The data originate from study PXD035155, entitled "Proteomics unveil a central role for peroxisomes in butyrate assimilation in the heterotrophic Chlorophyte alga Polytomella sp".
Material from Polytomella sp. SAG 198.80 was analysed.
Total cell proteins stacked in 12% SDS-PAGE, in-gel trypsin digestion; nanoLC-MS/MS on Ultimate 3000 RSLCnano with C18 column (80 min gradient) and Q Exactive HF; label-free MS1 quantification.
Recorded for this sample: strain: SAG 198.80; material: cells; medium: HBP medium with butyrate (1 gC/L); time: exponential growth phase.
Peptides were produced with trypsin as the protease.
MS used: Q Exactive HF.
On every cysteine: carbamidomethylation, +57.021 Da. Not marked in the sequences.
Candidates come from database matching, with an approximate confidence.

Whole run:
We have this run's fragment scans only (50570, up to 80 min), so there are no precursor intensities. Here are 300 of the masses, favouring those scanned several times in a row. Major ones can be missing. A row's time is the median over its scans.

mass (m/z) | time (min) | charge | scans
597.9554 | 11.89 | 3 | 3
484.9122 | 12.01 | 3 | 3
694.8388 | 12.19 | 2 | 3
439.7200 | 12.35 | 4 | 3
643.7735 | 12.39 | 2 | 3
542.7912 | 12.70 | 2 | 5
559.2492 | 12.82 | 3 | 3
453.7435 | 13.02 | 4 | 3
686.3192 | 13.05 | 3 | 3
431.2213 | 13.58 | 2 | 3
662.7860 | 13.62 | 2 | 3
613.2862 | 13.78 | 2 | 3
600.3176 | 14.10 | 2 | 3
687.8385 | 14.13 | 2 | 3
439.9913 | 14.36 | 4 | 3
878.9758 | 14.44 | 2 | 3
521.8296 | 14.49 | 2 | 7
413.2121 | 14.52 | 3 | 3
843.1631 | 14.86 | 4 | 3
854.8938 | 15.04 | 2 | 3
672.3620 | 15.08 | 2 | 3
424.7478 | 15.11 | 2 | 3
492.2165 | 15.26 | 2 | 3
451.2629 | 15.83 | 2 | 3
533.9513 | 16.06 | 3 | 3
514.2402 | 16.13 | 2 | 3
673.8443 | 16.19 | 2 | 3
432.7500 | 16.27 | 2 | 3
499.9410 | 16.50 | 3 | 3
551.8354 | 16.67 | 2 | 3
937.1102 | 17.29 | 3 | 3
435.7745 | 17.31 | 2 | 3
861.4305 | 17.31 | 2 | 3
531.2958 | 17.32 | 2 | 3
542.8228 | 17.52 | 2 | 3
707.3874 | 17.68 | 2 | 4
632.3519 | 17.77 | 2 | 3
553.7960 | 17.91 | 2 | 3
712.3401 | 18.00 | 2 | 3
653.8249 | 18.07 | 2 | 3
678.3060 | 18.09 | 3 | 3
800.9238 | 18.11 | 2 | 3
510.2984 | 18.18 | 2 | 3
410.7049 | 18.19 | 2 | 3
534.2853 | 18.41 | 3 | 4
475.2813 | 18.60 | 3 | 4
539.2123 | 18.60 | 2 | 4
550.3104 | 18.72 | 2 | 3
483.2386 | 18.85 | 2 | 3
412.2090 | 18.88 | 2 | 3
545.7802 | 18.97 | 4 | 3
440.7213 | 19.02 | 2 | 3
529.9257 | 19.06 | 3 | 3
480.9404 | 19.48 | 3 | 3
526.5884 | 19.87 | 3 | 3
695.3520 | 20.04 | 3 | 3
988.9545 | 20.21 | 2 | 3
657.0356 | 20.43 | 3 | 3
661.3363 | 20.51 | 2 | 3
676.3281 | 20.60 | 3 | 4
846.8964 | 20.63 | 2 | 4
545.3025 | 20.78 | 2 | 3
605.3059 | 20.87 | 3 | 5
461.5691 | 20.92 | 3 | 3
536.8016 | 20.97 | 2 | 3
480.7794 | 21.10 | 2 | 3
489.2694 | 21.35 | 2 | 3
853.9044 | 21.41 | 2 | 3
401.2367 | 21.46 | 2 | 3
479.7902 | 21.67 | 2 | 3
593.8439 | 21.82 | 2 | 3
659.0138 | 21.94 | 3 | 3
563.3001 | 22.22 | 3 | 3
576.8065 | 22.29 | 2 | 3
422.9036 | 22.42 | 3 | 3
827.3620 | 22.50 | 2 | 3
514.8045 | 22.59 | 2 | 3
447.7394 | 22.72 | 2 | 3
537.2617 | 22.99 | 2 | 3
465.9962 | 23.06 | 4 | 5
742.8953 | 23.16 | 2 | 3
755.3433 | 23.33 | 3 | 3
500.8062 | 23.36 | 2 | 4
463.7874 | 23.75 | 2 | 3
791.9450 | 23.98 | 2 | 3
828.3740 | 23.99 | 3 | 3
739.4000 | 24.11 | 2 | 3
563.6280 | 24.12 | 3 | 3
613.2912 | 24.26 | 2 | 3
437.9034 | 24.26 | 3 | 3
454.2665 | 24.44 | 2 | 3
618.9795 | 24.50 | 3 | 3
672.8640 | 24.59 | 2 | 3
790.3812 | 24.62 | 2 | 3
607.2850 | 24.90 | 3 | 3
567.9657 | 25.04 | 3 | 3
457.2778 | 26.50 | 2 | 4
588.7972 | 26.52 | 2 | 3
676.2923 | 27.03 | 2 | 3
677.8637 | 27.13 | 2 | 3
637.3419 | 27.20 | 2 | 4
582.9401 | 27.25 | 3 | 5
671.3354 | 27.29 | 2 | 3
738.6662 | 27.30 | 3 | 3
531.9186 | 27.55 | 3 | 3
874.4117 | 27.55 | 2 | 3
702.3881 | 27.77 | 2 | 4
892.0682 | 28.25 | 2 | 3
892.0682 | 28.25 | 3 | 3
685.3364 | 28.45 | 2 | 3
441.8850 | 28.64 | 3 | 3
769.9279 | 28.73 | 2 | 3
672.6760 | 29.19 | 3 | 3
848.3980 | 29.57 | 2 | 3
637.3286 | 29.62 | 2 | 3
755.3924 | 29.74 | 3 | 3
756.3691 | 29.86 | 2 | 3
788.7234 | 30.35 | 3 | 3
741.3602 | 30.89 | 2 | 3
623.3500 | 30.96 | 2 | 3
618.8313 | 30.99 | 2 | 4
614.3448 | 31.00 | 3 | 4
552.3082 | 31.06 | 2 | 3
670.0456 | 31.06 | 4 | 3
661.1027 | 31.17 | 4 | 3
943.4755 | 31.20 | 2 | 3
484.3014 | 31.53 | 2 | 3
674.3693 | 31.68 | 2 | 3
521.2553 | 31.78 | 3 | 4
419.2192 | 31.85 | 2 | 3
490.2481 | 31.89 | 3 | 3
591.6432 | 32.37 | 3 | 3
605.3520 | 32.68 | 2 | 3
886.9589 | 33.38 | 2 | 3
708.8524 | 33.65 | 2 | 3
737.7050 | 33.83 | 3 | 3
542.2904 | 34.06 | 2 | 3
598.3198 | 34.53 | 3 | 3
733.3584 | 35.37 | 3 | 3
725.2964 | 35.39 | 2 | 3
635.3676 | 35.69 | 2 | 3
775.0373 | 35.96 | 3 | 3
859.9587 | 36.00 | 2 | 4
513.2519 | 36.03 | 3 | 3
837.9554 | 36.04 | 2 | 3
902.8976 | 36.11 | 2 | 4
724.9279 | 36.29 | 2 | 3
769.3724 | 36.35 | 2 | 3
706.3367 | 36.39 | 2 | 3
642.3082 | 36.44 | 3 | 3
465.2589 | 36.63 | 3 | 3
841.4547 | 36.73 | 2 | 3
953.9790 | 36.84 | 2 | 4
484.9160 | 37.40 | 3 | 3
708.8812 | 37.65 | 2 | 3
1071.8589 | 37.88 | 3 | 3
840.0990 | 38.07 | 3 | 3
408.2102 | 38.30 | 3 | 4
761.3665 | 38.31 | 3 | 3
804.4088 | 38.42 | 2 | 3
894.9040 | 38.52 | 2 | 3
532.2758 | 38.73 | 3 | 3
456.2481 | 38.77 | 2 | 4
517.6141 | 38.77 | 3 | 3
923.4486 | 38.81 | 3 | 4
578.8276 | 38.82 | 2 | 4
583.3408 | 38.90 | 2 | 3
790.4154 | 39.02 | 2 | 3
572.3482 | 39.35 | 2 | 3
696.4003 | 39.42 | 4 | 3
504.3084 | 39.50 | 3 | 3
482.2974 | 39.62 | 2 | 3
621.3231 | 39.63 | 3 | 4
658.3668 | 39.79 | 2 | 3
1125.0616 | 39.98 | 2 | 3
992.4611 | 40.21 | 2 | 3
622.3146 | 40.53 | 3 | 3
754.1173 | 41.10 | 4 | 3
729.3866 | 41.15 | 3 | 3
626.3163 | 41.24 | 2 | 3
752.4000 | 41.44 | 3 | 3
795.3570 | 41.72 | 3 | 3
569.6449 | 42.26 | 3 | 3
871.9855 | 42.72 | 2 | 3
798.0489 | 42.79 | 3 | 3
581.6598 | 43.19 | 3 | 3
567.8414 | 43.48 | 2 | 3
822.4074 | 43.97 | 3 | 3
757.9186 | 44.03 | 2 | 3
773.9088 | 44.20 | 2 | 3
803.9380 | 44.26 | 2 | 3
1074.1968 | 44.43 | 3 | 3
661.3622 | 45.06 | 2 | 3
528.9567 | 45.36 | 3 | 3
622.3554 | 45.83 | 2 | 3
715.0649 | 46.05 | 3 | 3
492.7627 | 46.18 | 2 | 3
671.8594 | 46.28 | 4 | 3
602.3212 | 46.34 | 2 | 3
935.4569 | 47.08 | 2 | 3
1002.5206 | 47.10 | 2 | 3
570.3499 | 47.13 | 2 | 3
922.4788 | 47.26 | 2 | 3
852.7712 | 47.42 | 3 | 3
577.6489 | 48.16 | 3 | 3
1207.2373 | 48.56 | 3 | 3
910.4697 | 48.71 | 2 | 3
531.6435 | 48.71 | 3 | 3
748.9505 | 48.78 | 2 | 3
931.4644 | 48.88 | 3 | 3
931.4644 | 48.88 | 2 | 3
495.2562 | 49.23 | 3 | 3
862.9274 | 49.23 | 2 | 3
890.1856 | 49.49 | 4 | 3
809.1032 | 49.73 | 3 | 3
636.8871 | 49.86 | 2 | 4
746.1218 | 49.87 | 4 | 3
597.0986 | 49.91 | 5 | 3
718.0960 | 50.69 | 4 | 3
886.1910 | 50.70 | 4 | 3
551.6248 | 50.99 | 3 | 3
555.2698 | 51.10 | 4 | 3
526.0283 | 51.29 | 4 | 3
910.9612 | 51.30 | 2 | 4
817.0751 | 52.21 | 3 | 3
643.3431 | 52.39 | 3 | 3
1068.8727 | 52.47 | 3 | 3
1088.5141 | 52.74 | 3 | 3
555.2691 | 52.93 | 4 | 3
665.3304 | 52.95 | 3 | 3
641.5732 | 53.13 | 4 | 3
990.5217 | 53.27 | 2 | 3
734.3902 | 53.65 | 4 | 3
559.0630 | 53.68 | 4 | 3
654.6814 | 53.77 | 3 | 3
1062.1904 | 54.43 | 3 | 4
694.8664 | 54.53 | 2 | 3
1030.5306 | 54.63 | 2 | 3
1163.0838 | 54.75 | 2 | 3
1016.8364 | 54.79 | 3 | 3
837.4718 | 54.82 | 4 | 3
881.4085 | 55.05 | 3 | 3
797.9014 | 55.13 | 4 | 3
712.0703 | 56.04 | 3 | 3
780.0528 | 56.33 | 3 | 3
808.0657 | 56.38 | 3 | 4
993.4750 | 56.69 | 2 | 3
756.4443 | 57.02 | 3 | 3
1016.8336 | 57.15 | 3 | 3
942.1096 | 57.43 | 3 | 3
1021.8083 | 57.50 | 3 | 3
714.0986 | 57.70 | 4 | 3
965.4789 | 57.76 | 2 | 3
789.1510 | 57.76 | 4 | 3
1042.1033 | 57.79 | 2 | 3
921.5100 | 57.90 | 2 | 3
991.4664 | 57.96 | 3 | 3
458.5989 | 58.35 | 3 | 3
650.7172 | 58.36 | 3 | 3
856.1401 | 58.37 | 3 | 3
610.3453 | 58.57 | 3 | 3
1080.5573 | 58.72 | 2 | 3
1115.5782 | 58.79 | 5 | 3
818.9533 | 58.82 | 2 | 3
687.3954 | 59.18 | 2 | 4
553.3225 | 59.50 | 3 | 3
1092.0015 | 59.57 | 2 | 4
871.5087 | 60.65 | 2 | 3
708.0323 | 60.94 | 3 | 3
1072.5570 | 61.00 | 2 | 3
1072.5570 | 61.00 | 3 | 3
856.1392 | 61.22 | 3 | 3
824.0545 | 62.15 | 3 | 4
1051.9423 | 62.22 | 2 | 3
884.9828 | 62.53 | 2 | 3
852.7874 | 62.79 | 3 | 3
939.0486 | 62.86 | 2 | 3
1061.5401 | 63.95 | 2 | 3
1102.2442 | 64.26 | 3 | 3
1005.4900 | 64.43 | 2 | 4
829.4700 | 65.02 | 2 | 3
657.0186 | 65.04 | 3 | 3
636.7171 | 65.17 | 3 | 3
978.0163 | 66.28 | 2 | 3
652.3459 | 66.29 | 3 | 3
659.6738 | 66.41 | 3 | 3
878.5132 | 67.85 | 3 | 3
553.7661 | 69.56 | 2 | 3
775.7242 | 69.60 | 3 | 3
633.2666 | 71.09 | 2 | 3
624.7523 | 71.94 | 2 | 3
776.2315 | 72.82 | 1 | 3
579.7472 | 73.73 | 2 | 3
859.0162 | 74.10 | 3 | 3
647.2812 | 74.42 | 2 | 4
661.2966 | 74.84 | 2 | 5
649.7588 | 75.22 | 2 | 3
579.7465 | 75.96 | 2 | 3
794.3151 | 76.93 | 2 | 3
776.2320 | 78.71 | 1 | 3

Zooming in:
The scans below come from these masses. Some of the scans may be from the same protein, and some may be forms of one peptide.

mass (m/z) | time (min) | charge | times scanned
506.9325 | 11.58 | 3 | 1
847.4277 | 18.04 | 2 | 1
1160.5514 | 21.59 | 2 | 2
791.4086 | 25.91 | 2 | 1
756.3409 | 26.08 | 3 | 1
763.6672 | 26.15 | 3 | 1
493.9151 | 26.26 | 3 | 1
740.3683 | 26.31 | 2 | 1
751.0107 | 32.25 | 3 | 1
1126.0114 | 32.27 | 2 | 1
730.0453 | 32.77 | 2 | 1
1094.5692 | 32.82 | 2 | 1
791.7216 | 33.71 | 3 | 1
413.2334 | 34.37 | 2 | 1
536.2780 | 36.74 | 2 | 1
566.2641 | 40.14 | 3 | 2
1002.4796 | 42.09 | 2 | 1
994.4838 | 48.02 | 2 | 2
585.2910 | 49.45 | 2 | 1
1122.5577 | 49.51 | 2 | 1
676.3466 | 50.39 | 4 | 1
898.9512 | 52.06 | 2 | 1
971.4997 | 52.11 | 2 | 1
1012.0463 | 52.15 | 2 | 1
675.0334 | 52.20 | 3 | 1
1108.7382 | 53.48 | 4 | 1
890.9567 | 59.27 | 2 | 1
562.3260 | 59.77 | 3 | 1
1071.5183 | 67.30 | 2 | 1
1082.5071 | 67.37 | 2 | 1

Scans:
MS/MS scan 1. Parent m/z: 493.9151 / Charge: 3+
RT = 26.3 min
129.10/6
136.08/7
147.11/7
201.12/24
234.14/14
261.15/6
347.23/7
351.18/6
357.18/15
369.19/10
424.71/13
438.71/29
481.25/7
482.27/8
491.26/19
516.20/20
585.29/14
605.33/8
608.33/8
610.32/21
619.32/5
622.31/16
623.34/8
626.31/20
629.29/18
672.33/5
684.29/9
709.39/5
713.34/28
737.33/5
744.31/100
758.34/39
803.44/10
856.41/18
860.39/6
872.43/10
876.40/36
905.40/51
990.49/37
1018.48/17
ID: DIERDDIEFISK, very strong
Fragment ions: b6 at 744.31, a2 at 201.12, int ERDD at 516.20, y10^2 at 626.31, b5 at 629.29, y2 at 234.14, y5-H2O at 605.33, y5 at 623.34, y3 at 347.23, y1 at 147.11, y1-H2O at 129.10
Probable second peptide in the scan: RPDIQYTISFGGK, 3+, precursor 494.60. Ions: y3 at 261.15, b3 at 369.19, b4 at 482.27, b5 at 610.32, y7 at 709.39

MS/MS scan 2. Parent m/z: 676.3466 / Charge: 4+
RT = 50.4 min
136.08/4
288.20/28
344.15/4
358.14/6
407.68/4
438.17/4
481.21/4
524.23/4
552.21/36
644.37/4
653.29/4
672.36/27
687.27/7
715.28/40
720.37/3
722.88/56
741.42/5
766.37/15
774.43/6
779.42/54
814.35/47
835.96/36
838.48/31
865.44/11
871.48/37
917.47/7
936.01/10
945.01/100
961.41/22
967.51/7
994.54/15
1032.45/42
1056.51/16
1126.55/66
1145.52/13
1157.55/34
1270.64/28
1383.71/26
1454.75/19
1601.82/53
ID: HDGQNYVFALLTGYREPPAGIDIR, very strong
Fragment ions: y17^2 at 945.01, y13^2 at 722.88, y14^2 at 779.42, b7 at 814.35, b9 at 1032.45, b6 at 715.28, y16^2 at 871.48, y15^2 at 835.96, b5 at 552.21, y8 at 838.48, y2 at 288.20, y12^2 at 672.36, b8 at 961.41, b19-H2O^2 at 1056.51, y18^2 at 994.54, b10 at 1145.52, y17-H2O^2 at 936.01, y9 at 967.51, b6^2 at 358.14, y7 at 741.42, b7^2 at 407.68, b4 at 438.17, Y immonium at 136.08, b8^2 at 481.21, y6 at 644.37

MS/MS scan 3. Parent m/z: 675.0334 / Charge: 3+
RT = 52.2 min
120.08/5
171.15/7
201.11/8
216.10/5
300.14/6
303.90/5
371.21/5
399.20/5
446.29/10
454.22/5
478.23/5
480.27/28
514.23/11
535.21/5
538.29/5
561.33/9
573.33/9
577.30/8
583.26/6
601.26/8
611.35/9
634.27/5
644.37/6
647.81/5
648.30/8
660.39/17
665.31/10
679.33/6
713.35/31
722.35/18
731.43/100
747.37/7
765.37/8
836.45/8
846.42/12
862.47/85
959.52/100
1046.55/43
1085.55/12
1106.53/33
ID: VVSQYSSLLSPMAVDSVLK, strong
Fragment ions: y7 at 731.43, y9 at 959.52, y8 at 862.47, y10 at 1046.55, y9^2 at 480.27, y6 at 660.39, y4 at 446.29, y5 at 561.33, int PMAVDS at 601.26, b5 at 577.30, a2 at 171.15, int PMA at 300.14, int SQ at 216.10, int VSQY at 478.23, int PMAV at 399.20

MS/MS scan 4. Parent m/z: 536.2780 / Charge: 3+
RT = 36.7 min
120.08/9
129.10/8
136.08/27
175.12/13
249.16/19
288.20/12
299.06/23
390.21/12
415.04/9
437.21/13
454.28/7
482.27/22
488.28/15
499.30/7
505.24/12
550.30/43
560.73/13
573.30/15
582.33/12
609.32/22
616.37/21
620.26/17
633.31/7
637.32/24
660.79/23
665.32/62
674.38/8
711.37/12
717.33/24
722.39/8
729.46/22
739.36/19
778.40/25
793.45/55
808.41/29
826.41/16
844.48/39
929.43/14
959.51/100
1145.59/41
ID: LGYGAWDDLKAEIR, very strong
Fragment ions: y8 at 959.51, y9 at 1145.59, y7 at 844.48, Y immonium at 136.08, y11^2 at 637.32, y6 at 729.46, y5 at 616.37, y4 at 488.28, y9^2 at 573.30, y1 at 175.12, y2 at 288.20

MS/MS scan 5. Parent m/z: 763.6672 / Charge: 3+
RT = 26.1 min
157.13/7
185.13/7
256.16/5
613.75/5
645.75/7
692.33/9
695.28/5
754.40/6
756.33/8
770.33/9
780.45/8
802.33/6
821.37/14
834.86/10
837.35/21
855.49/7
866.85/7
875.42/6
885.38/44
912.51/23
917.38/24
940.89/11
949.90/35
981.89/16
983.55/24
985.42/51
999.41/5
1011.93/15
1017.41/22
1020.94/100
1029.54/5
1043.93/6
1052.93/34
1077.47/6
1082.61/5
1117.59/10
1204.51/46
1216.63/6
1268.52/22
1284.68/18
ID: ALAAETEVVDGPNDEGEM(+15.99)FTR plus a sodium ion in place of a proton (+21.982 Da), site not determined, weak
Fragment ions: y19-CH4SO^2 at 1020.94, y18-CH4SO^2 at 985.42, y11-CH4SO at 1204.51, y7 at 885.38, y17-CH4SO^2 at 949.90, y19^2 at 1052.93, y16^2 at 917.38, y11 at 1268.52, y18^2 at 1017.41, y17^2 at 981.89, y7-CH4SO at 821.37, y15-CH4SO^2 at 834.86, y14-CH4SO^2 at 770.33, y6-CH4SO at 692.33, y6 at 756.33, b2 at 185.13, a2 at 157.13, y15^2 at 866.85, y14^2 at 802.33, y19-H2O^2 at 1043.93, b3 at 256.16

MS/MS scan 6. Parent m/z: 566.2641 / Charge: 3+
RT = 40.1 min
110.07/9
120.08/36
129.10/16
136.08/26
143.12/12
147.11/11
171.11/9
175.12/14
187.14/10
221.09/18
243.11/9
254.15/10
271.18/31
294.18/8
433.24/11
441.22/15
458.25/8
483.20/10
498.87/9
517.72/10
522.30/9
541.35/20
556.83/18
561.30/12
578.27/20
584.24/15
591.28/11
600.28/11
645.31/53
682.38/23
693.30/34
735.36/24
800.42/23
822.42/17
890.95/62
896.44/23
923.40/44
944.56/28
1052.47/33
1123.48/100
ID: LGQGAFAEMVDHMYK, very strong
Fragment ions: y9 at 1123.48, y7 at 923.40, F immonium at 120.08, y5 at 693.30, y8 at 1052.47, a3 at 271.18, Y immonium at 136.08, y4 at 578.27, y1-H2O at 129.10, y3 at 441.22, a2 at 143.12, y1 at 147.11, y8-H2O^2 at 517.72, int MVDH at 483.20, b2 at 171.11, H immonium at 110.07, int GQG at 243.11

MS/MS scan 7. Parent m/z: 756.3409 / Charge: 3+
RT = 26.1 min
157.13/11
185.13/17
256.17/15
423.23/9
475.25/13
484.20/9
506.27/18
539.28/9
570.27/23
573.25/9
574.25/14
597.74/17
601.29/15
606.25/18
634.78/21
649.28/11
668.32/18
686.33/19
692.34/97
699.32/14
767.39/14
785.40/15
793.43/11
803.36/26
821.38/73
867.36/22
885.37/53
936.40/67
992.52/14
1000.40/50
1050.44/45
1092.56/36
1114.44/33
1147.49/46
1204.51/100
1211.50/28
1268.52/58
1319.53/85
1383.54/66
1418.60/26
ID: ALAAETEVVDGPNDEGEM(+15.99)FTR, very strong
Fragment ions: y6-CH4SO at 692.34, y7-CH4SO at 821.38, y8-CH4SO at 936.40, y12 at 1383.54, y11 at 1268.52, y8 at 1000.40, y9-CH4SO at 1050.44, y9 at 1114.44, y10 at 1211.50, y4 at 570.27, y7-H2O at 867.36, b7 at 686.33, y4-CH4SO at 506.27, b7-H2O at 668.32, y10^2 at 606.25, y10-NH3^2 at 597.74, b2 at 185.13, b8 at 785.40, b3 at 256.17, y5 at 699.32, b8-H2O at 767.39, a2 at 157.13, y3 at 423.23, b6-H2O at 539.28

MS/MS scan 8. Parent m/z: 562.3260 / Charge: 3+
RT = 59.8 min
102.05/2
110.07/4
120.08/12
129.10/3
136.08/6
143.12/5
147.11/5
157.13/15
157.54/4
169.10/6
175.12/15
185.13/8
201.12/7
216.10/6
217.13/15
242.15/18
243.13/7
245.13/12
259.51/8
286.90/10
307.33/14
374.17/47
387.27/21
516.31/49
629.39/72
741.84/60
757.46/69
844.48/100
ID: none found

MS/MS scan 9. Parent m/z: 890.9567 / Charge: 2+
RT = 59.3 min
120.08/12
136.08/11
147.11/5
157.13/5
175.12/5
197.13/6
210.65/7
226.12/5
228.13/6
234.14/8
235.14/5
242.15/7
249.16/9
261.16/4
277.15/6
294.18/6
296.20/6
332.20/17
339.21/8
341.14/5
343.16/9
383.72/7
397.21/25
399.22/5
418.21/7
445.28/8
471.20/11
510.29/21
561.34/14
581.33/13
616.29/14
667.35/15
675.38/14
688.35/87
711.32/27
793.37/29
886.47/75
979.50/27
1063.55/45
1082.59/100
ID: ALFMTALM(+15.99)TGFAIYSK, weak / ALFM(+15.99)TALMTGFAIYSK, very weak
Fragment ions (first sequence): y10-CH4SO at 1082.59, y8 at 886.47, y3 at 397.21, y4 at 510.29, b3 at 332.20, y5 at 581.33, F immonium at 120.08, Y immonium at 136.08, y2 at 234.14, a2 at 157.13, y1 at 147.11

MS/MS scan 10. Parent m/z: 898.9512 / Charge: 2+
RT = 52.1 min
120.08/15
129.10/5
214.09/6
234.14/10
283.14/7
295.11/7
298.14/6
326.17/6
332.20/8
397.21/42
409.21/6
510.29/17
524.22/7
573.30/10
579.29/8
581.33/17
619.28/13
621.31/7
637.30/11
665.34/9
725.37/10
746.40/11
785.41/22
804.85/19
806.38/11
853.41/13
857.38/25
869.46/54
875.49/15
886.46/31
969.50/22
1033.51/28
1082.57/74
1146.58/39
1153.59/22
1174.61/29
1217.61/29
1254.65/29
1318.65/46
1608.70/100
ID: ALFM(+15.99)TALM(+15.99)TGFAIYSK, very strong
Fragment ions: y10-CH4SO at 1082.57, y12 at 1318.65, y3 at 397.21, y10 at 1146.58, y8 at 886.46, y11 at 1217.61, y9 at 1033.51, y9-CH4SO at 969.50, y7 at 785.41, y5 at 581.33, y4 at 510.29, F immonium at 120.08, b7-H2O at 746.40, y2 at 234.14, b3 at 332.20, int FM(+15.99) at 295.11, y1-H2O at 129.10

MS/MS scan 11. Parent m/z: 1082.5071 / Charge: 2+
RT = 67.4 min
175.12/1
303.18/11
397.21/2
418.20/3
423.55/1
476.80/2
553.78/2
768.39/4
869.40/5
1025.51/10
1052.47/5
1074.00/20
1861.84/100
ID: DVVTFLAWAFAPYQDDQR with a sodium ion in place of a proton (+21.982 Da); the site is not settled, weak
Fragment ions: b16 at 1861.84, precursor-NH3^2 at 1074.00, y2 at 303.18, b9 at 1025.51, b7 at 768.39, y3 at 418.20, y1 at 175.12

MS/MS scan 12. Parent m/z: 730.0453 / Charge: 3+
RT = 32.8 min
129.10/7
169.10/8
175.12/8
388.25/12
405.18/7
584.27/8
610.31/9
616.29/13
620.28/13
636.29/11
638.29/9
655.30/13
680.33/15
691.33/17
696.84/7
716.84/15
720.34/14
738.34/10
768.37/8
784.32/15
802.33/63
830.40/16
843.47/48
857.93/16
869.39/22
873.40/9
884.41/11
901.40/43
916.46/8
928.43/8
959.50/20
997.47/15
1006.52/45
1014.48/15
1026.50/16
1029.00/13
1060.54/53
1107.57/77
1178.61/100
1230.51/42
ID: M(+15.99)VASPDGQVIITNDGATILQK selected as M+1, strong
Fragment ions: b8 at 802.33, y10 at 1060.54, y16^2 at 843.47, b9 at 901.40, y9 at 959.50, b8-H2O at 784.32, b10 at 1014.48, b10-NH3 at 997.47, y3 at 388.25, b8-CH4SO at 738.34, y1-H2O at 129.10, b4 at 405.18

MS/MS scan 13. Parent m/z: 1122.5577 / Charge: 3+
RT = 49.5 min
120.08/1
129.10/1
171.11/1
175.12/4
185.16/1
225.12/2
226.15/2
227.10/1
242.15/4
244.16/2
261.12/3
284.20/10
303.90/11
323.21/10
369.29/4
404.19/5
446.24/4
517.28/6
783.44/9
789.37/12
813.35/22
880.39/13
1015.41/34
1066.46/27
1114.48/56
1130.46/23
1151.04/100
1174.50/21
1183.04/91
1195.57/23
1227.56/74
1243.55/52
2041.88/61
ID: IGLIQFQISPPKPDM(+15.99)ENNVIVSDYTQMDR selected as M+1, strong
Fragment ions: y20-CH4SO^2 at 1151.04, y20^2 at 1183.04, y10 at 1227.56, y9 at 1114.48, y8 at 1015.41, y6 at 813.35, int PPK at 323.21, b3 at 284.20, b7-NH3 at 783.44, int IQFQ at 517.28, int QFQ at 404.19, y1 at 175.12, int IQ at 242.15, int PK at 226.15, b2 at 171.11, F immonium at 120.08

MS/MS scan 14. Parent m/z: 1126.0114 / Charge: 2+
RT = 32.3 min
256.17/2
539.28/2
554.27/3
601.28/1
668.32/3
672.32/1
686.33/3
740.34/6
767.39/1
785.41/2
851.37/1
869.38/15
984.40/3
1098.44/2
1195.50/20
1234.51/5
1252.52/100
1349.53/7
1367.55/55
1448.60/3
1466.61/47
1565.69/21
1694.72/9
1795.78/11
Compared with scan 7, this peptide measures about 15.99 Da lighter. The peaks in common include that scan's b3, b7 and b8. Moved by the same mass: that scan's y4 to 554.27, y8 to 984.40, y9 to 1098.44, y10 to 1195.50, y11 to 1252.52.
ID: ALAAETEVVDGPNDEGEMFTR, very strong
Fragment ions: y11 at 1252.52, y12 at 1367.55, y13 at 1466.61, y14 at 1565.69, y10 at 1195.50, y7 at 869.38, y16 at 1795.78, y15 at 1694.72, y12-H2O at 1349.53, y6 at 740.34, y11-H2O at 1234.51, b7-H2O at 668.32, y4 at 554.27, y13-H2O at 1448.60, b7 at 686.33, y8 at 984.40, y9 at 1098.44, b8 at 785.41, b3 at 256.17, b6-H2O at 539.28, y7-H2O at 851.37, b8-H2O at 767.39

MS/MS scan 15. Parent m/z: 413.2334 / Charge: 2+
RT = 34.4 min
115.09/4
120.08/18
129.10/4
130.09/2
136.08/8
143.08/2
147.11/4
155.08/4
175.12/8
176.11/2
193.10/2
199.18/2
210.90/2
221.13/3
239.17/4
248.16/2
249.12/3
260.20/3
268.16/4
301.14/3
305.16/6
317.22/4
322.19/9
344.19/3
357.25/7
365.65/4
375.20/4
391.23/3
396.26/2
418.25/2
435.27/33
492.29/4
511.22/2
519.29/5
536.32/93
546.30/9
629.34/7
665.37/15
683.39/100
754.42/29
ID: AAFTLFR, very strong
Fragment ions: y5 at 683.39, y4 at 536.32, y3 at 435.27, y6 at 754.42, F immonium at 120.08, y5-H2O at 665.37, y2 at 322.19, y1 at 175.12, y2-NH3 at 305.16, y4-NH3 at 519.29, a2 at 115.09, int FT-CO at 221.13, int FT at 249.12, y3-NH3 at 418.25, b2 at 143.08

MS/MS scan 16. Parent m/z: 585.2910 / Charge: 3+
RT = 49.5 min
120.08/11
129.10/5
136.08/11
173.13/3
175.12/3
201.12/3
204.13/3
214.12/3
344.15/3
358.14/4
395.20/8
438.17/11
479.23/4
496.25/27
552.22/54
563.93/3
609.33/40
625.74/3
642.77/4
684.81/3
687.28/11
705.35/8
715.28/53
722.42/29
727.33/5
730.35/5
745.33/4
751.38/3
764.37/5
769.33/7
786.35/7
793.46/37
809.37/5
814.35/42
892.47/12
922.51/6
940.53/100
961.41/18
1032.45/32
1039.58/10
Compared with scan 2, the neutral mass is about 948.51 Da lighter. Shared peaks include scan 2's b4, b5, b6, b6^2, b7, b8 and b9.
ID: HDGQNYVFALLTGYR, very strong
Fragment ions: y8 at 940.53, b5 at 552.22, b6 at 715.28, b7 at 814.35, y5 at 609.33, y7 at 793.46, b9 at 1032.45, y6 at 722.42, y4 at 496.25, b8 at 961.41, a6 at 687.28, Y immonium at 136.08, F immonium at 120.08, b4 at 438.17, y3 at 395.20, a7 at 786.35, y8-H2O at 922.51, b6^2 at 358.14, y4-NH3 at 479.23, y1 at 175.12

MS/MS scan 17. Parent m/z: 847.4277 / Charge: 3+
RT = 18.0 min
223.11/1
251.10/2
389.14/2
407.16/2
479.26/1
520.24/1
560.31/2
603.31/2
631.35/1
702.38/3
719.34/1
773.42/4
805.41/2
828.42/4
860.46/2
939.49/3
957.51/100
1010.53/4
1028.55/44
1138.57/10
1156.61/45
ID: unidentified
Several fragments fit a peptide of similar m/z: SYSSIQAPSAAATAAAAR, 2+, precursor 847.43. Ions: b2 at 251.10, y6 at 560.31, y7 at 631.35, y9 at 773.42, y10 at 860.46, y11 at 957.51, y12 at 1028.55, y13 at 1156.61

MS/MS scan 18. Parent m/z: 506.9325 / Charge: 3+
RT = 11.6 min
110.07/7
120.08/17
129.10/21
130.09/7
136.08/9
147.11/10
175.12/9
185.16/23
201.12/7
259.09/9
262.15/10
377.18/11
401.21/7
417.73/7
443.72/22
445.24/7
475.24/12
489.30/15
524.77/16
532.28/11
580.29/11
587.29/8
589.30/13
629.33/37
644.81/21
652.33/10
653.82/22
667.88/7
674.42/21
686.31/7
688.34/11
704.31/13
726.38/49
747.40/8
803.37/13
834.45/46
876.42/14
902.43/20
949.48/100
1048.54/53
ID: IVEEVDCGKGSVVK, very strong
Fragment ions: y9 at 949.48, y10 at 1048.54, y8 at 834.45, a2 at 185.16, y12^2 at 653.82, y12-H2O^2 at 644.81, y1-H2O at 129.10, y7 at 674.42, y10^2 at 524.77, y5 at 489.30, y11^2 at 589.30, y9^2 at 475.24, y11-H2O^2 at 580.29, y1 at 147.11, int EE at 259.09, y8^2 at 417.73, y1-NH3 at 130.09

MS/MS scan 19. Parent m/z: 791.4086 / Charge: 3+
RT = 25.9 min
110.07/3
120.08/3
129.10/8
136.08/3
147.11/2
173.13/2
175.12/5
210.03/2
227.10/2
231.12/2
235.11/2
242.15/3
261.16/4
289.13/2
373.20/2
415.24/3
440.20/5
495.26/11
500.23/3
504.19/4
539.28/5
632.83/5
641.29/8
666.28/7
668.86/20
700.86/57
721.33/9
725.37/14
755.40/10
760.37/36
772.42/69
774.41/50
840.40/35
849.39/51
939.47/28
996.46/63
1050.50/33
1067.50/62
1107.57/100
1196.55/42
ID: KCQELLAQGVHPTVISDSFNK selected as M+1, moderate
Fragment ions: y10 at 1107.57, b6 at 772.42, y13^2 at 700.86, y4 at 495.26, y1-H2O at 129.10, b11^2 at 632.83, y2 at 261.16, H immonium at 110.07, F immonium at 120.08, y1 at 147.11, b2 at 289.13

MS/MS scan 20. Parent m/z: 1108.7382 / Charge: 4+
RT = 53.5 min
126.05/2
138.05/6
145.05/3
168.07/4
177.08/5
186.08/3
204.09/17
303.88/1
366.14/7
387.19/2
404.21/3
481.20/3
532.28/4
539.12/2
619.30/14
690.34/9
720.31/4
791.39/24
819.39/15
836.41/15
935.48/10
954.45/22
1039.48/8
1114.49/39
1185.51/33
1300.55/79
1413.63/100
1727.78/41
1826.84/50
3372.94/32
ID: no confident match

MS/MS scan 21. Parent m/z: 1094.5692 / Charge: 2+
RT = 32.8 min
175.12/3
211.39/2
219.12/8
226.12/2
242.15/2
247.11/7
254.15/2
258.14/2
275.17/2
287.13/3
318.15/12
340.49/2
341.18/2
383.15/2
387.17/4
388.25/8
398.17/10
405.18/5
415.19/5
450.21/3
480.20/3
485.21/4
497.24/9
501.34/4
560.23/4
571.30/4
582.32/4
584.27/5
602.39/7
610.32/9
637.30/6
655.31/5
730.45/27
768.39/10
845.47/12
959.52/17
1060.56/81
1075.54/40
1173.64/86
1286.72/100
ID: M(+15.99)VASPDGQVIITNDGATILQK selected as M+1, very strong
Fragment ions: y12 at 1286.72, y11 at 1173.64, y10 at 1060.56, y7 at 730.45, y9 at 959.52, b3 at 318.15, y8 at 845.47, int PDGQ at 398.17, int PDGQV at 497.24, int PDGQVI at 610.32, a2 at 219.12, y3 at 388.25, b2 at 247.11, y5 at 602.39, b4 at 405.18, b4-H2O at 387.17, y4 at 501.34, y2-NH3 at 258.14, int LQ at 242.15, y2 at 275.17, b3-CH4SO at 254.15, b4-CH4SO at 341.18

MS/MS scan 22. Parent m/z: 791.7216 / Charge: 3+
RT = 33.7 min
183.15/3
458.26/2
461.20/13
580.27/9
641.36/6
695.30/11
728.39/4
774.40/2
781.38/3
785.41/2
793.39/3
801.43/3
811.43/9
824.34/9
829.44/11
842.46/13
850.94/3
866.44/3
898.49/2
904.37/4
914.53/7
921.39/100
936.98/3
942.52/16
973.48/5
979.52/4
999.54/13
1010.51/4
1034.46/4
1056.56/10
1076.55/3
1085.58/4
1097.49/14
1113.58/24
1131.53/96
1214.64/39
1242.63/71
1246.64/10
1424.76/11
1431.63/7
ID: IRELESTLGGGEPLPEDFEER, very strong
Fragment ions: y7 at 921.39, y9 at 1131.53, b12 at 1242.63, a12 at 1214.64, b11 at 1113.58, b8 at 942.52, y7^2 at 461.20, b9 at 999.54, b7 at 829.44, y5 at 695.30, b10 at 1056.56, b7-H2O at 811.43, y6 at 824.34, y4 at 580.27, a8 at 914.53, y13 at 1431.63, b5 at 641.36, a11 at 1085.58, y7-NH3 at 904.37, b6 at 728.39

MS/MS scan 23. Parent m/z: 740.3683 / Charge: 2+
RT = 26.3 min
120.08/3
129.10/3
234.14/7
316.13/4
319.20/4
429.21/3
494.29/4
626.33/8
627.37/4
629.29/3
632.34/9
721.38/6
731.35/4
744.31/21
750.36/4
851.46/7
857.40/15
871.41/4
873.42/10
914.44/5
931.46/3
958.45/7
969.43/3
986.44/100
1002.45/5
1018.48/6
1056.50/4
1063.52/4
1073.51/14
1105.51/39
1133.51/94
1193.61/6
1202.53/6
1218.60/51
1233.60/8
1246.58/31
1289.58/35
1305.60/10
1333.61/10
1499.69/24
The same neutral mass as scan 1, in a different charge state and at about the same time. The peaks in common include that scan's b5, b6 and y2.
ID: DIERDDIEFISK, very strong
Fragment ions: b8 at 986.44, b9 at 1133.51, a10 at 1218.60, a9 at 1105.51, b10 at 1246.58, b6 at 744.31, b7 at 857.40, b11 at 1333.61, y10-H2O at 1233.60, y2 at 234.14, precursor-H2O^2 at 731.35, y4 at 494.29, b5 at 629.29, y1-H2O at 129.10, b8-NH3 at 969.43, F immonium at 120.08

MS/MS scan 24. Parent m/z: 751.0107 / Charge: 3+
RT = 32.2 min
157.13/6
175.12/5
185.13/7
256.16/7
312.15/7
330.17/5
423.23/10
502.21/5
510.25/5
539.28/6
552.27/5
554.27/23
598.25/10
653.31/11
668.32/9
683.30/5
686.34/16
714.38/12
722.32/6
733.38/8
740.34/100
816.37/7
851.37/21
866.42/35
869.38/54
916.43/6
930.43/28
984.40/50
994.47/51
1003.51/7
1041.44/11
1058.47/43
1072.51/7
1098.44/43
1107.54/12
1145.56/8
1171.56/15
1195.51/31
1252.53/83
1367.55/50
Same neutral mass as scan 14, at another charge and at about the same time. Shared peaks include scan 14's y4, y6, y7, y8, y9, y10, y11 and y12.
ID: ALAAETEVVDGPNDEGEMFTR, very strong
Fragment ions: y6 at 740.34, y11 at 1252.53, y7 at 869.38, y8 at 984.40, y12 at 1367.55, y9 at 1098.44, y10 at 1195.51, y4 at 554.27, y7-H2O at 851.37, b7 at 686.34, y10^2 at 598.25, y3 at 423.23, b7-H2O at 668.32, int TEV-H2O at 312.15, b2 at 185.13, b3 at 256.16, y6-H2O at 722.32, a2 at 157.13, b6-H2O at 539.28, int TEV at 330.17, y1 at 175.12

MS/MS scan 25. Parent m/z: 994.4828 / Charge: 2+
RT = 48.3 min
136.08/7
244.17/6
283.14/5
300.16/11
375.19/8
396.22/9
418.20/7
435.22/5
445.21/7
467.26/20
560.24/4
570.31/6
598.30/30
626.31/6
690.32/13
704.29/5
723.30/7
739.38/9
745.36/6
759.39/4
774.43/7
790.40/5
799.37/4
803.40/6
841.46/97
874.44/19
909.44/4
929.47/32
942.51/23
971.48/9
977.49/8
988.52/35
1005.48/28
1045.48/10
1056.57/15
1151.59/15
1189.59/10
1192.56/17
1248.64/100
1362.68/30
ID: EGLYYNPYFPGGAIAMPK, strong
Fragment ions: y12 at 1248.64, y9 at 841.46, y10 at 988.52, y13 at 1362.68, int PGGAIA at 467.26, y11 at 1151.59, b3 at 300.16, int PGGAI at 396.22, b6-NH3 at 723.30, Y immonium at 136.08, b4-H2O at 445.21, y2 at 244.17, int PGGA at 283.14

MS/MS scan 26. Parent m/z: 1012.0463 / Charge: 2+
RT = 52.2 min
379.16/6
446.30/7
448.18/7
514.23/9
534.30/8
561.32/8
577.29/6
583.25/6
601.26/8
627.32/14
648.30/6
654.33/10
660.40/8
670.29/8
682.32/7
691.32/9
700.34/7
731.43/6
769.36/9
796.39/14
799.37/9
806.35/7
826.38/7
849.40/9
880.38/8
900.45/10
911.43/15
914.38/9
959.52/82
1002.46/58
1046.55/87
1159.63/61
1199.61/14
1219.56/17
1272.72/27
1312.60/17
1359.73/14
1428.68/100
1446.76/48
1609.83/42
Same neutral mass as scan 3, at another charge and at about the same time. The peaks in common include scan 3's b5, y4, y5, y6, y7, y9 and y10.
ID: VVSQYSSLLSPMAVDSVLK, very strong
Fragment ions: y10 at 1046.55, y9 at 959.52, y11 at 1159.63, y14 at 1446.76, y15 at 1609.83, y12 at 1272.72, int PMAVD at 514.23, int PMAVDS at 601.26, y5 at 561.32, y6 at 660.40, y4 at 446.30, b5 at 577.29, y7 at 731.43, int SQY at 379.16

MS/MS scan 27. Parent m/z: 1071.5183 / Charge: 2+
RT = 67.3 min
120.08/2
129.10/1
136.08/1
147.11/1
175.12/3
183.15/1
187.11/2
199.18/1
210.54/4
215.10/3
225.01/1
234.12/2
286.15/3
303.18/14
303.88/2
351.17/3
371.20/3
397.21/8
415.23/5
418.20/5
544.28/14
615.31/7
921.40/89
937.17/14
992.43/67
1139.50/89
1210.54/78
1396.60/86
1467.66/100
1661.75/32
ID: DVVTFLAWAFAPYQDDQR, very strong
Fragment ions: y12 at 1467.66, y7 at 921.40, y9 at 1139.50, y10 at 1210.54, y8 at 992.43, b5-H2O at 544.28, y2 at 303.18, b4-H2O at 397.21, y3 at 418.20, y1 at 175.12, y2-NH3 at 286.15, b2 at 215.10, F immonium at 120.08, a2 at 187.11, Y immonium at 136.08

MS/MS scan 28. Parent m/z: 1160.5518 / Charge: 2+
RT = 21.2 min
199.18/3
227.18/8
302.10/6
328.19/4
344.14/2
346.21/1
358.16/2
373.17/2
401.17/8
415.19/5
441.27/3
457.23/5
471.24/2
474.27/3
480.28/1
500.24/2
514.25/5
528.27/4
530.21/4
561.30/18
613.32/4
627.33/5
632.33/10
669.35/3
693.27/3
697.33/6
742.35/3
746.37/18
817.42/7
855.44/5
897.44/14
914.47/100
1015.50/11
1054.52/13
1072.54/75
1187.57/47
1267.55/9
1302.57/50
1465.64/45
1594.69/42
ID: ILVDEGVEYDDGTPANASQQAK, very strong
Fragment ions: y9 at 914.47, y11 at 1072.54, y13 at 1302.57, y12 at 1187.57, y14 at 1465.64, y15 at 1594.69, y5 at 561.30, y7 at 746.37, y9-NH3 at 897.44, y11-H2O at 1054.52, y10 at 1015.50, y6 at 632.33, int VDEG at 401.17, b2 at 227.18, y8 at 817.42, int DEG at 302.10, y4-NH3 at 457.23, b8 at 855.44, b6 at 627.33, y4 at 474.27, b4 at 441.27, a2 at 199.18, int VDE at 344.14, y3 at 346.21

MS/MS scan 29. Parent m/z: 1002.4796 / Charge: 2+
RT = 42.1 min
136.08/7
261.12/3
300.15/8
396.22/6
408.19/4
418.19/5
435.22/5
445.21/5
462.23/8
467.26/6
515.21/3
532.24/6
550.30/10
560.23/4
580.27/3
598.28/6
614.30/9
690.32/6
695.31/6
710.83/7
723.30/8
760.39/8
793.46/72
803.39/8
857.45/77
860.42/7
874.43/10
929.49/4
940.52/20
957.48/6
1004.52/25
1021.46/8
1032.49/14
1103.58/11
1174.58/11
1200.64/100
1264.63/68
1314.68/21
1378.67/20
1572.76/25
Compared with scan 25, the neutral mass is about 15.99 Da heavier. The peaks in common include that scan's b3. Moved by the same mass: that scan's y9 to 857.45, y10 to 1004.52, y12 to 1264.63, y13 to 1378.67.
ID: EGLYYNPYFPGGAIAM(+15.99)PK, strong
Fragment ions: y12-CH4SO at 1200.64, y9 at 857.45, y12 at 1264.63, y10 at 1004.52, y13-CH4SO at 1314.68, y10-CH4SO at 940.52, y13 at 1378.67, y11-CH4SO at 1103.58, b3 at 300.15, y4 at 462.23, y8 at 760.39, b6-NH3 at 723.30, Y immonium at 136.08, int PGGAIA at 467.26, int PGGAI at 396.22, b4-H2O at 445.21, int PYF at 408.19

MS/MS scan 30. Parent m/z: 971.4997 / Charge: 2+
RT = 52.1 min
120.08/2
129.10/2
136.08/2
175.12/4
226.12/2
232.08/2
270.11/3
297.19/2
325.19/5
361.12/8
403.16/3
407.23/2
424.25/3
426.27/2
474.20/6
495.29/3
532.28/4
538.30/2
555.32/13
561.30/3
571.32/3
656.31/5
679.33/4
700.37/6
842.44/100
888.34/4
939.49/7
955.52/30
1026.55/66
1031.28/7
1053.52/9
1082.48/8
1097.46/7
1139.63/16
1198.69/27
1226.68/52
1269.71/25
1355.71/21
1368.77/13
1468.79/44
ID: ACEILESIAIPVNLEDR, very strong
Fragment ions: y7 at 842.44, y9 at 1026.55, y11 at 1226.68, y13 at 1468.79, y8 at 955.52, y12 at 1355.71, y10 at 1139.63, b3 at 361.12, b4 at 474.20, y1 at 175.12, y4 at 532.28, int IPVN at 424.25, int CEI at 403.16, b2 at 232.08

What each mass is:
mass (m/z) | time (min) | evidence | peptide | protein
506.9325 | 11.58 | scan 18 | IVEEVDCGKGSVVK | T-complex protein 1 subunit delta (A0A7S0VJK2)
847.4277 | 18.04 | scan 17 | not assigned | -
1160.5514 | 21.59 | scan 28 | ILVDEGVEYDDGTPANASQQAK | Cytochrome c domain-containing protein (A0A7S0V9L0)
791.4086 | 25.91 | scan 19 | KCQELLAQGVHPTVISDSFNK selected as M+1 (uncertain) | T-complex protein 1 subunit delta (A0A7S0VJK2), if the peptide is right
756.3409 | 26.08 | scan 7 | ALAAETEVVDGPNDEGEM(+15.99)FTR | Cytochrome c domain-containing protein (A0A7S0V9L0)
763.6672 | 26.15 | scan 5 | ALAAETEVVDGPNDEGEM(+15.99)FTR with a sodium ion in place of a proton (+21.982 Da); the site is not settled (only a guess) | Cytochrome c domain-containing protein (A0A7S0V9L0), if the peptide is right
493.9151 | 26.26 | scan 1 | DIERDDIEFISK | T-complex protein 1 subunit delta (A0A7S0VJK2)
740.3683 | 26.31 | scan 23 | DIERDDIEFISK | T-complex protein 1 subunit delta (A0A7S0VJK2)
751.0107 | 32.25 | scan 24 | ALAAETEVVDGPNDEGEMFTR | Cytochrome c domain-containing protein (A0A7S0V9L0)
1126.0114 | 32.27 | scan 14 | ALAAETEVVDGPNDEGEMFTR | Cytochrome c domain-containing protein (A0A7S0V9L0)
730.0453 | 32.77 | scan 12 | M(+15.99)VASPDGQVIITNDGATILQK selected as M+1 | T-complex protein 1 subunit delta (A0A7S0VJK2)
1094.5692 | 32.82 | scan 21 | M(+15.99)VASPDGQVIITNDGATILQK selected as M+1 | T-complex protein 1 subunit delta (A0A7S0VJK2)
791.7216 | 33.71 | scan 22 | IRELESTLGGGEPLPEDFEER | Aminoglycoside phosphotransferase domain-containing protein (A0A7S0Y9Z9)
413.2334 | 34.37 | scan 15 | AAFTLFR | Aminoglycoside phosphotransferase domain-containing protein (A0A7S0Y9Z9)
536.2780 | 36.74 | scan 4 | LGYGAWDDLKAEIR | Uncharacterized protein (A0A7S0YKU7)
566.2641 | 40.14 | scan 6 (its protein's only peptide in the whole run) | LGQGAFAEMVDHMYK | Uncharacterized protein (A0A7S0VDH0) (rests on one peptide)
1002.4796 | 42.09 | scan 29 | EGLYYNPYFPGGAIAM(+15.99)PK | Cytochrome c domain-containing protein (A0A7S0V9L0)
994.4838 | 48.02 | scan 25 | EGLYYNPYFPGGAIAMPK | Cytochrome c domain-containing protein (A0A7S0V9L0)
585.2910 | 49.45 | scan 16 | HDGQNYVFALLTGYR | Cytochrome c domain-containing protein (A0A7S0V9L0)
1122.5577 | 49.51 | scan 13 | IGLIQFQISPPKPDM(+15.99)ENNVIVSDYTQMDR selected as M+1 | T-complex protein 1 subunit delta (A0A7S0VJK2)
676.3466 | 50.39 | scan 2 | HDGQNYVFALLTGYREPPAGIDIR | Cytochrome c domain-containing protein (A0A7S0V9L0)
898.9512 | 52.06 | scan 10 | ALFM(+15.99)TALM(+15.99)TGFAIYSK | Cytochrome c domain-containing protein (A0A7S0V9L0)
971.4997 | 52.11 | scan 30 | ACEILESIAIPVNLEDR | T-complex protein 1 subunit delta (A0A7S0VJK2)
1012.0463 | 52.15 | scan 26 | VVSQYSSLLSPMAVDSVLK | T-complex protein 1 subunit delta (A0A7S0VJK2)
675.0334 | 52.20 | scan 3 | VVSQYSSLLSPMAVDSVLK | T-complex protein 1 subunit delta (A0A7S0VJK2)
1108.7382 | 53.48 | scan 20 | not assigned | -
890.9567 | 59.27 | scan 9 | ALFMTALM(+15.99)TGFAIYSK (site uncertain) | Cytochrome c domain-containing protein (A0A7S0V9L0)
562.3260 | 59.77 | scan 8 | not assigned | -
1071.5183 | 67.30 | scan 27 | DVVTFLAWAFAPYQDDQR | Cytochrome c domain-containing protein (A0A7S0V9L0)
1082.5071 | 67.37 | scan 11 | DVVTFLAWAFAPYQDDQR plus a sodium ion in place of a proton (+21.982 Da), site not determined (only a guess) | Cytochrome c domain-containing protein (A0A7S0V9L0), if the peptide is right

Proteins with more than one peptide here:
- Scans 1, 3, 12, 13, 18, 21, 23, 26 and 30: 6 peptides of T-complex protein 1 subunit delta (PPAR00522_LOCUS16894, A0A7S0VJK2, Polytomella parva). These scans cover residues 47-67, 131-147, 162-180, 235-263, 316-327 and 350-363 of its 527 residues. Scan 19 may belong here too.
- Scans 2, 7, 9, 10, 14, 16, 24, 25, 27, 28 and 29: 7 peptides of Cytochrome c domain-containing protein (PPAR00522_LOCUS13016, A0A7S0V9L0, Polytomella parva). These scans cover residues 131-151, 189-270 and 276-291 of its 309 residues. Scans 5 and 11 may belong here too.
- Scans 15 and 22: 2 peptides of Aminoglycoside phosphotransferase domain-containing protein (PPAR00522_LOCUS1400, A0A7S0Y9Z9, Polytomella parva). These scans cover residues 144-164 and 209-215 of its 267 residues.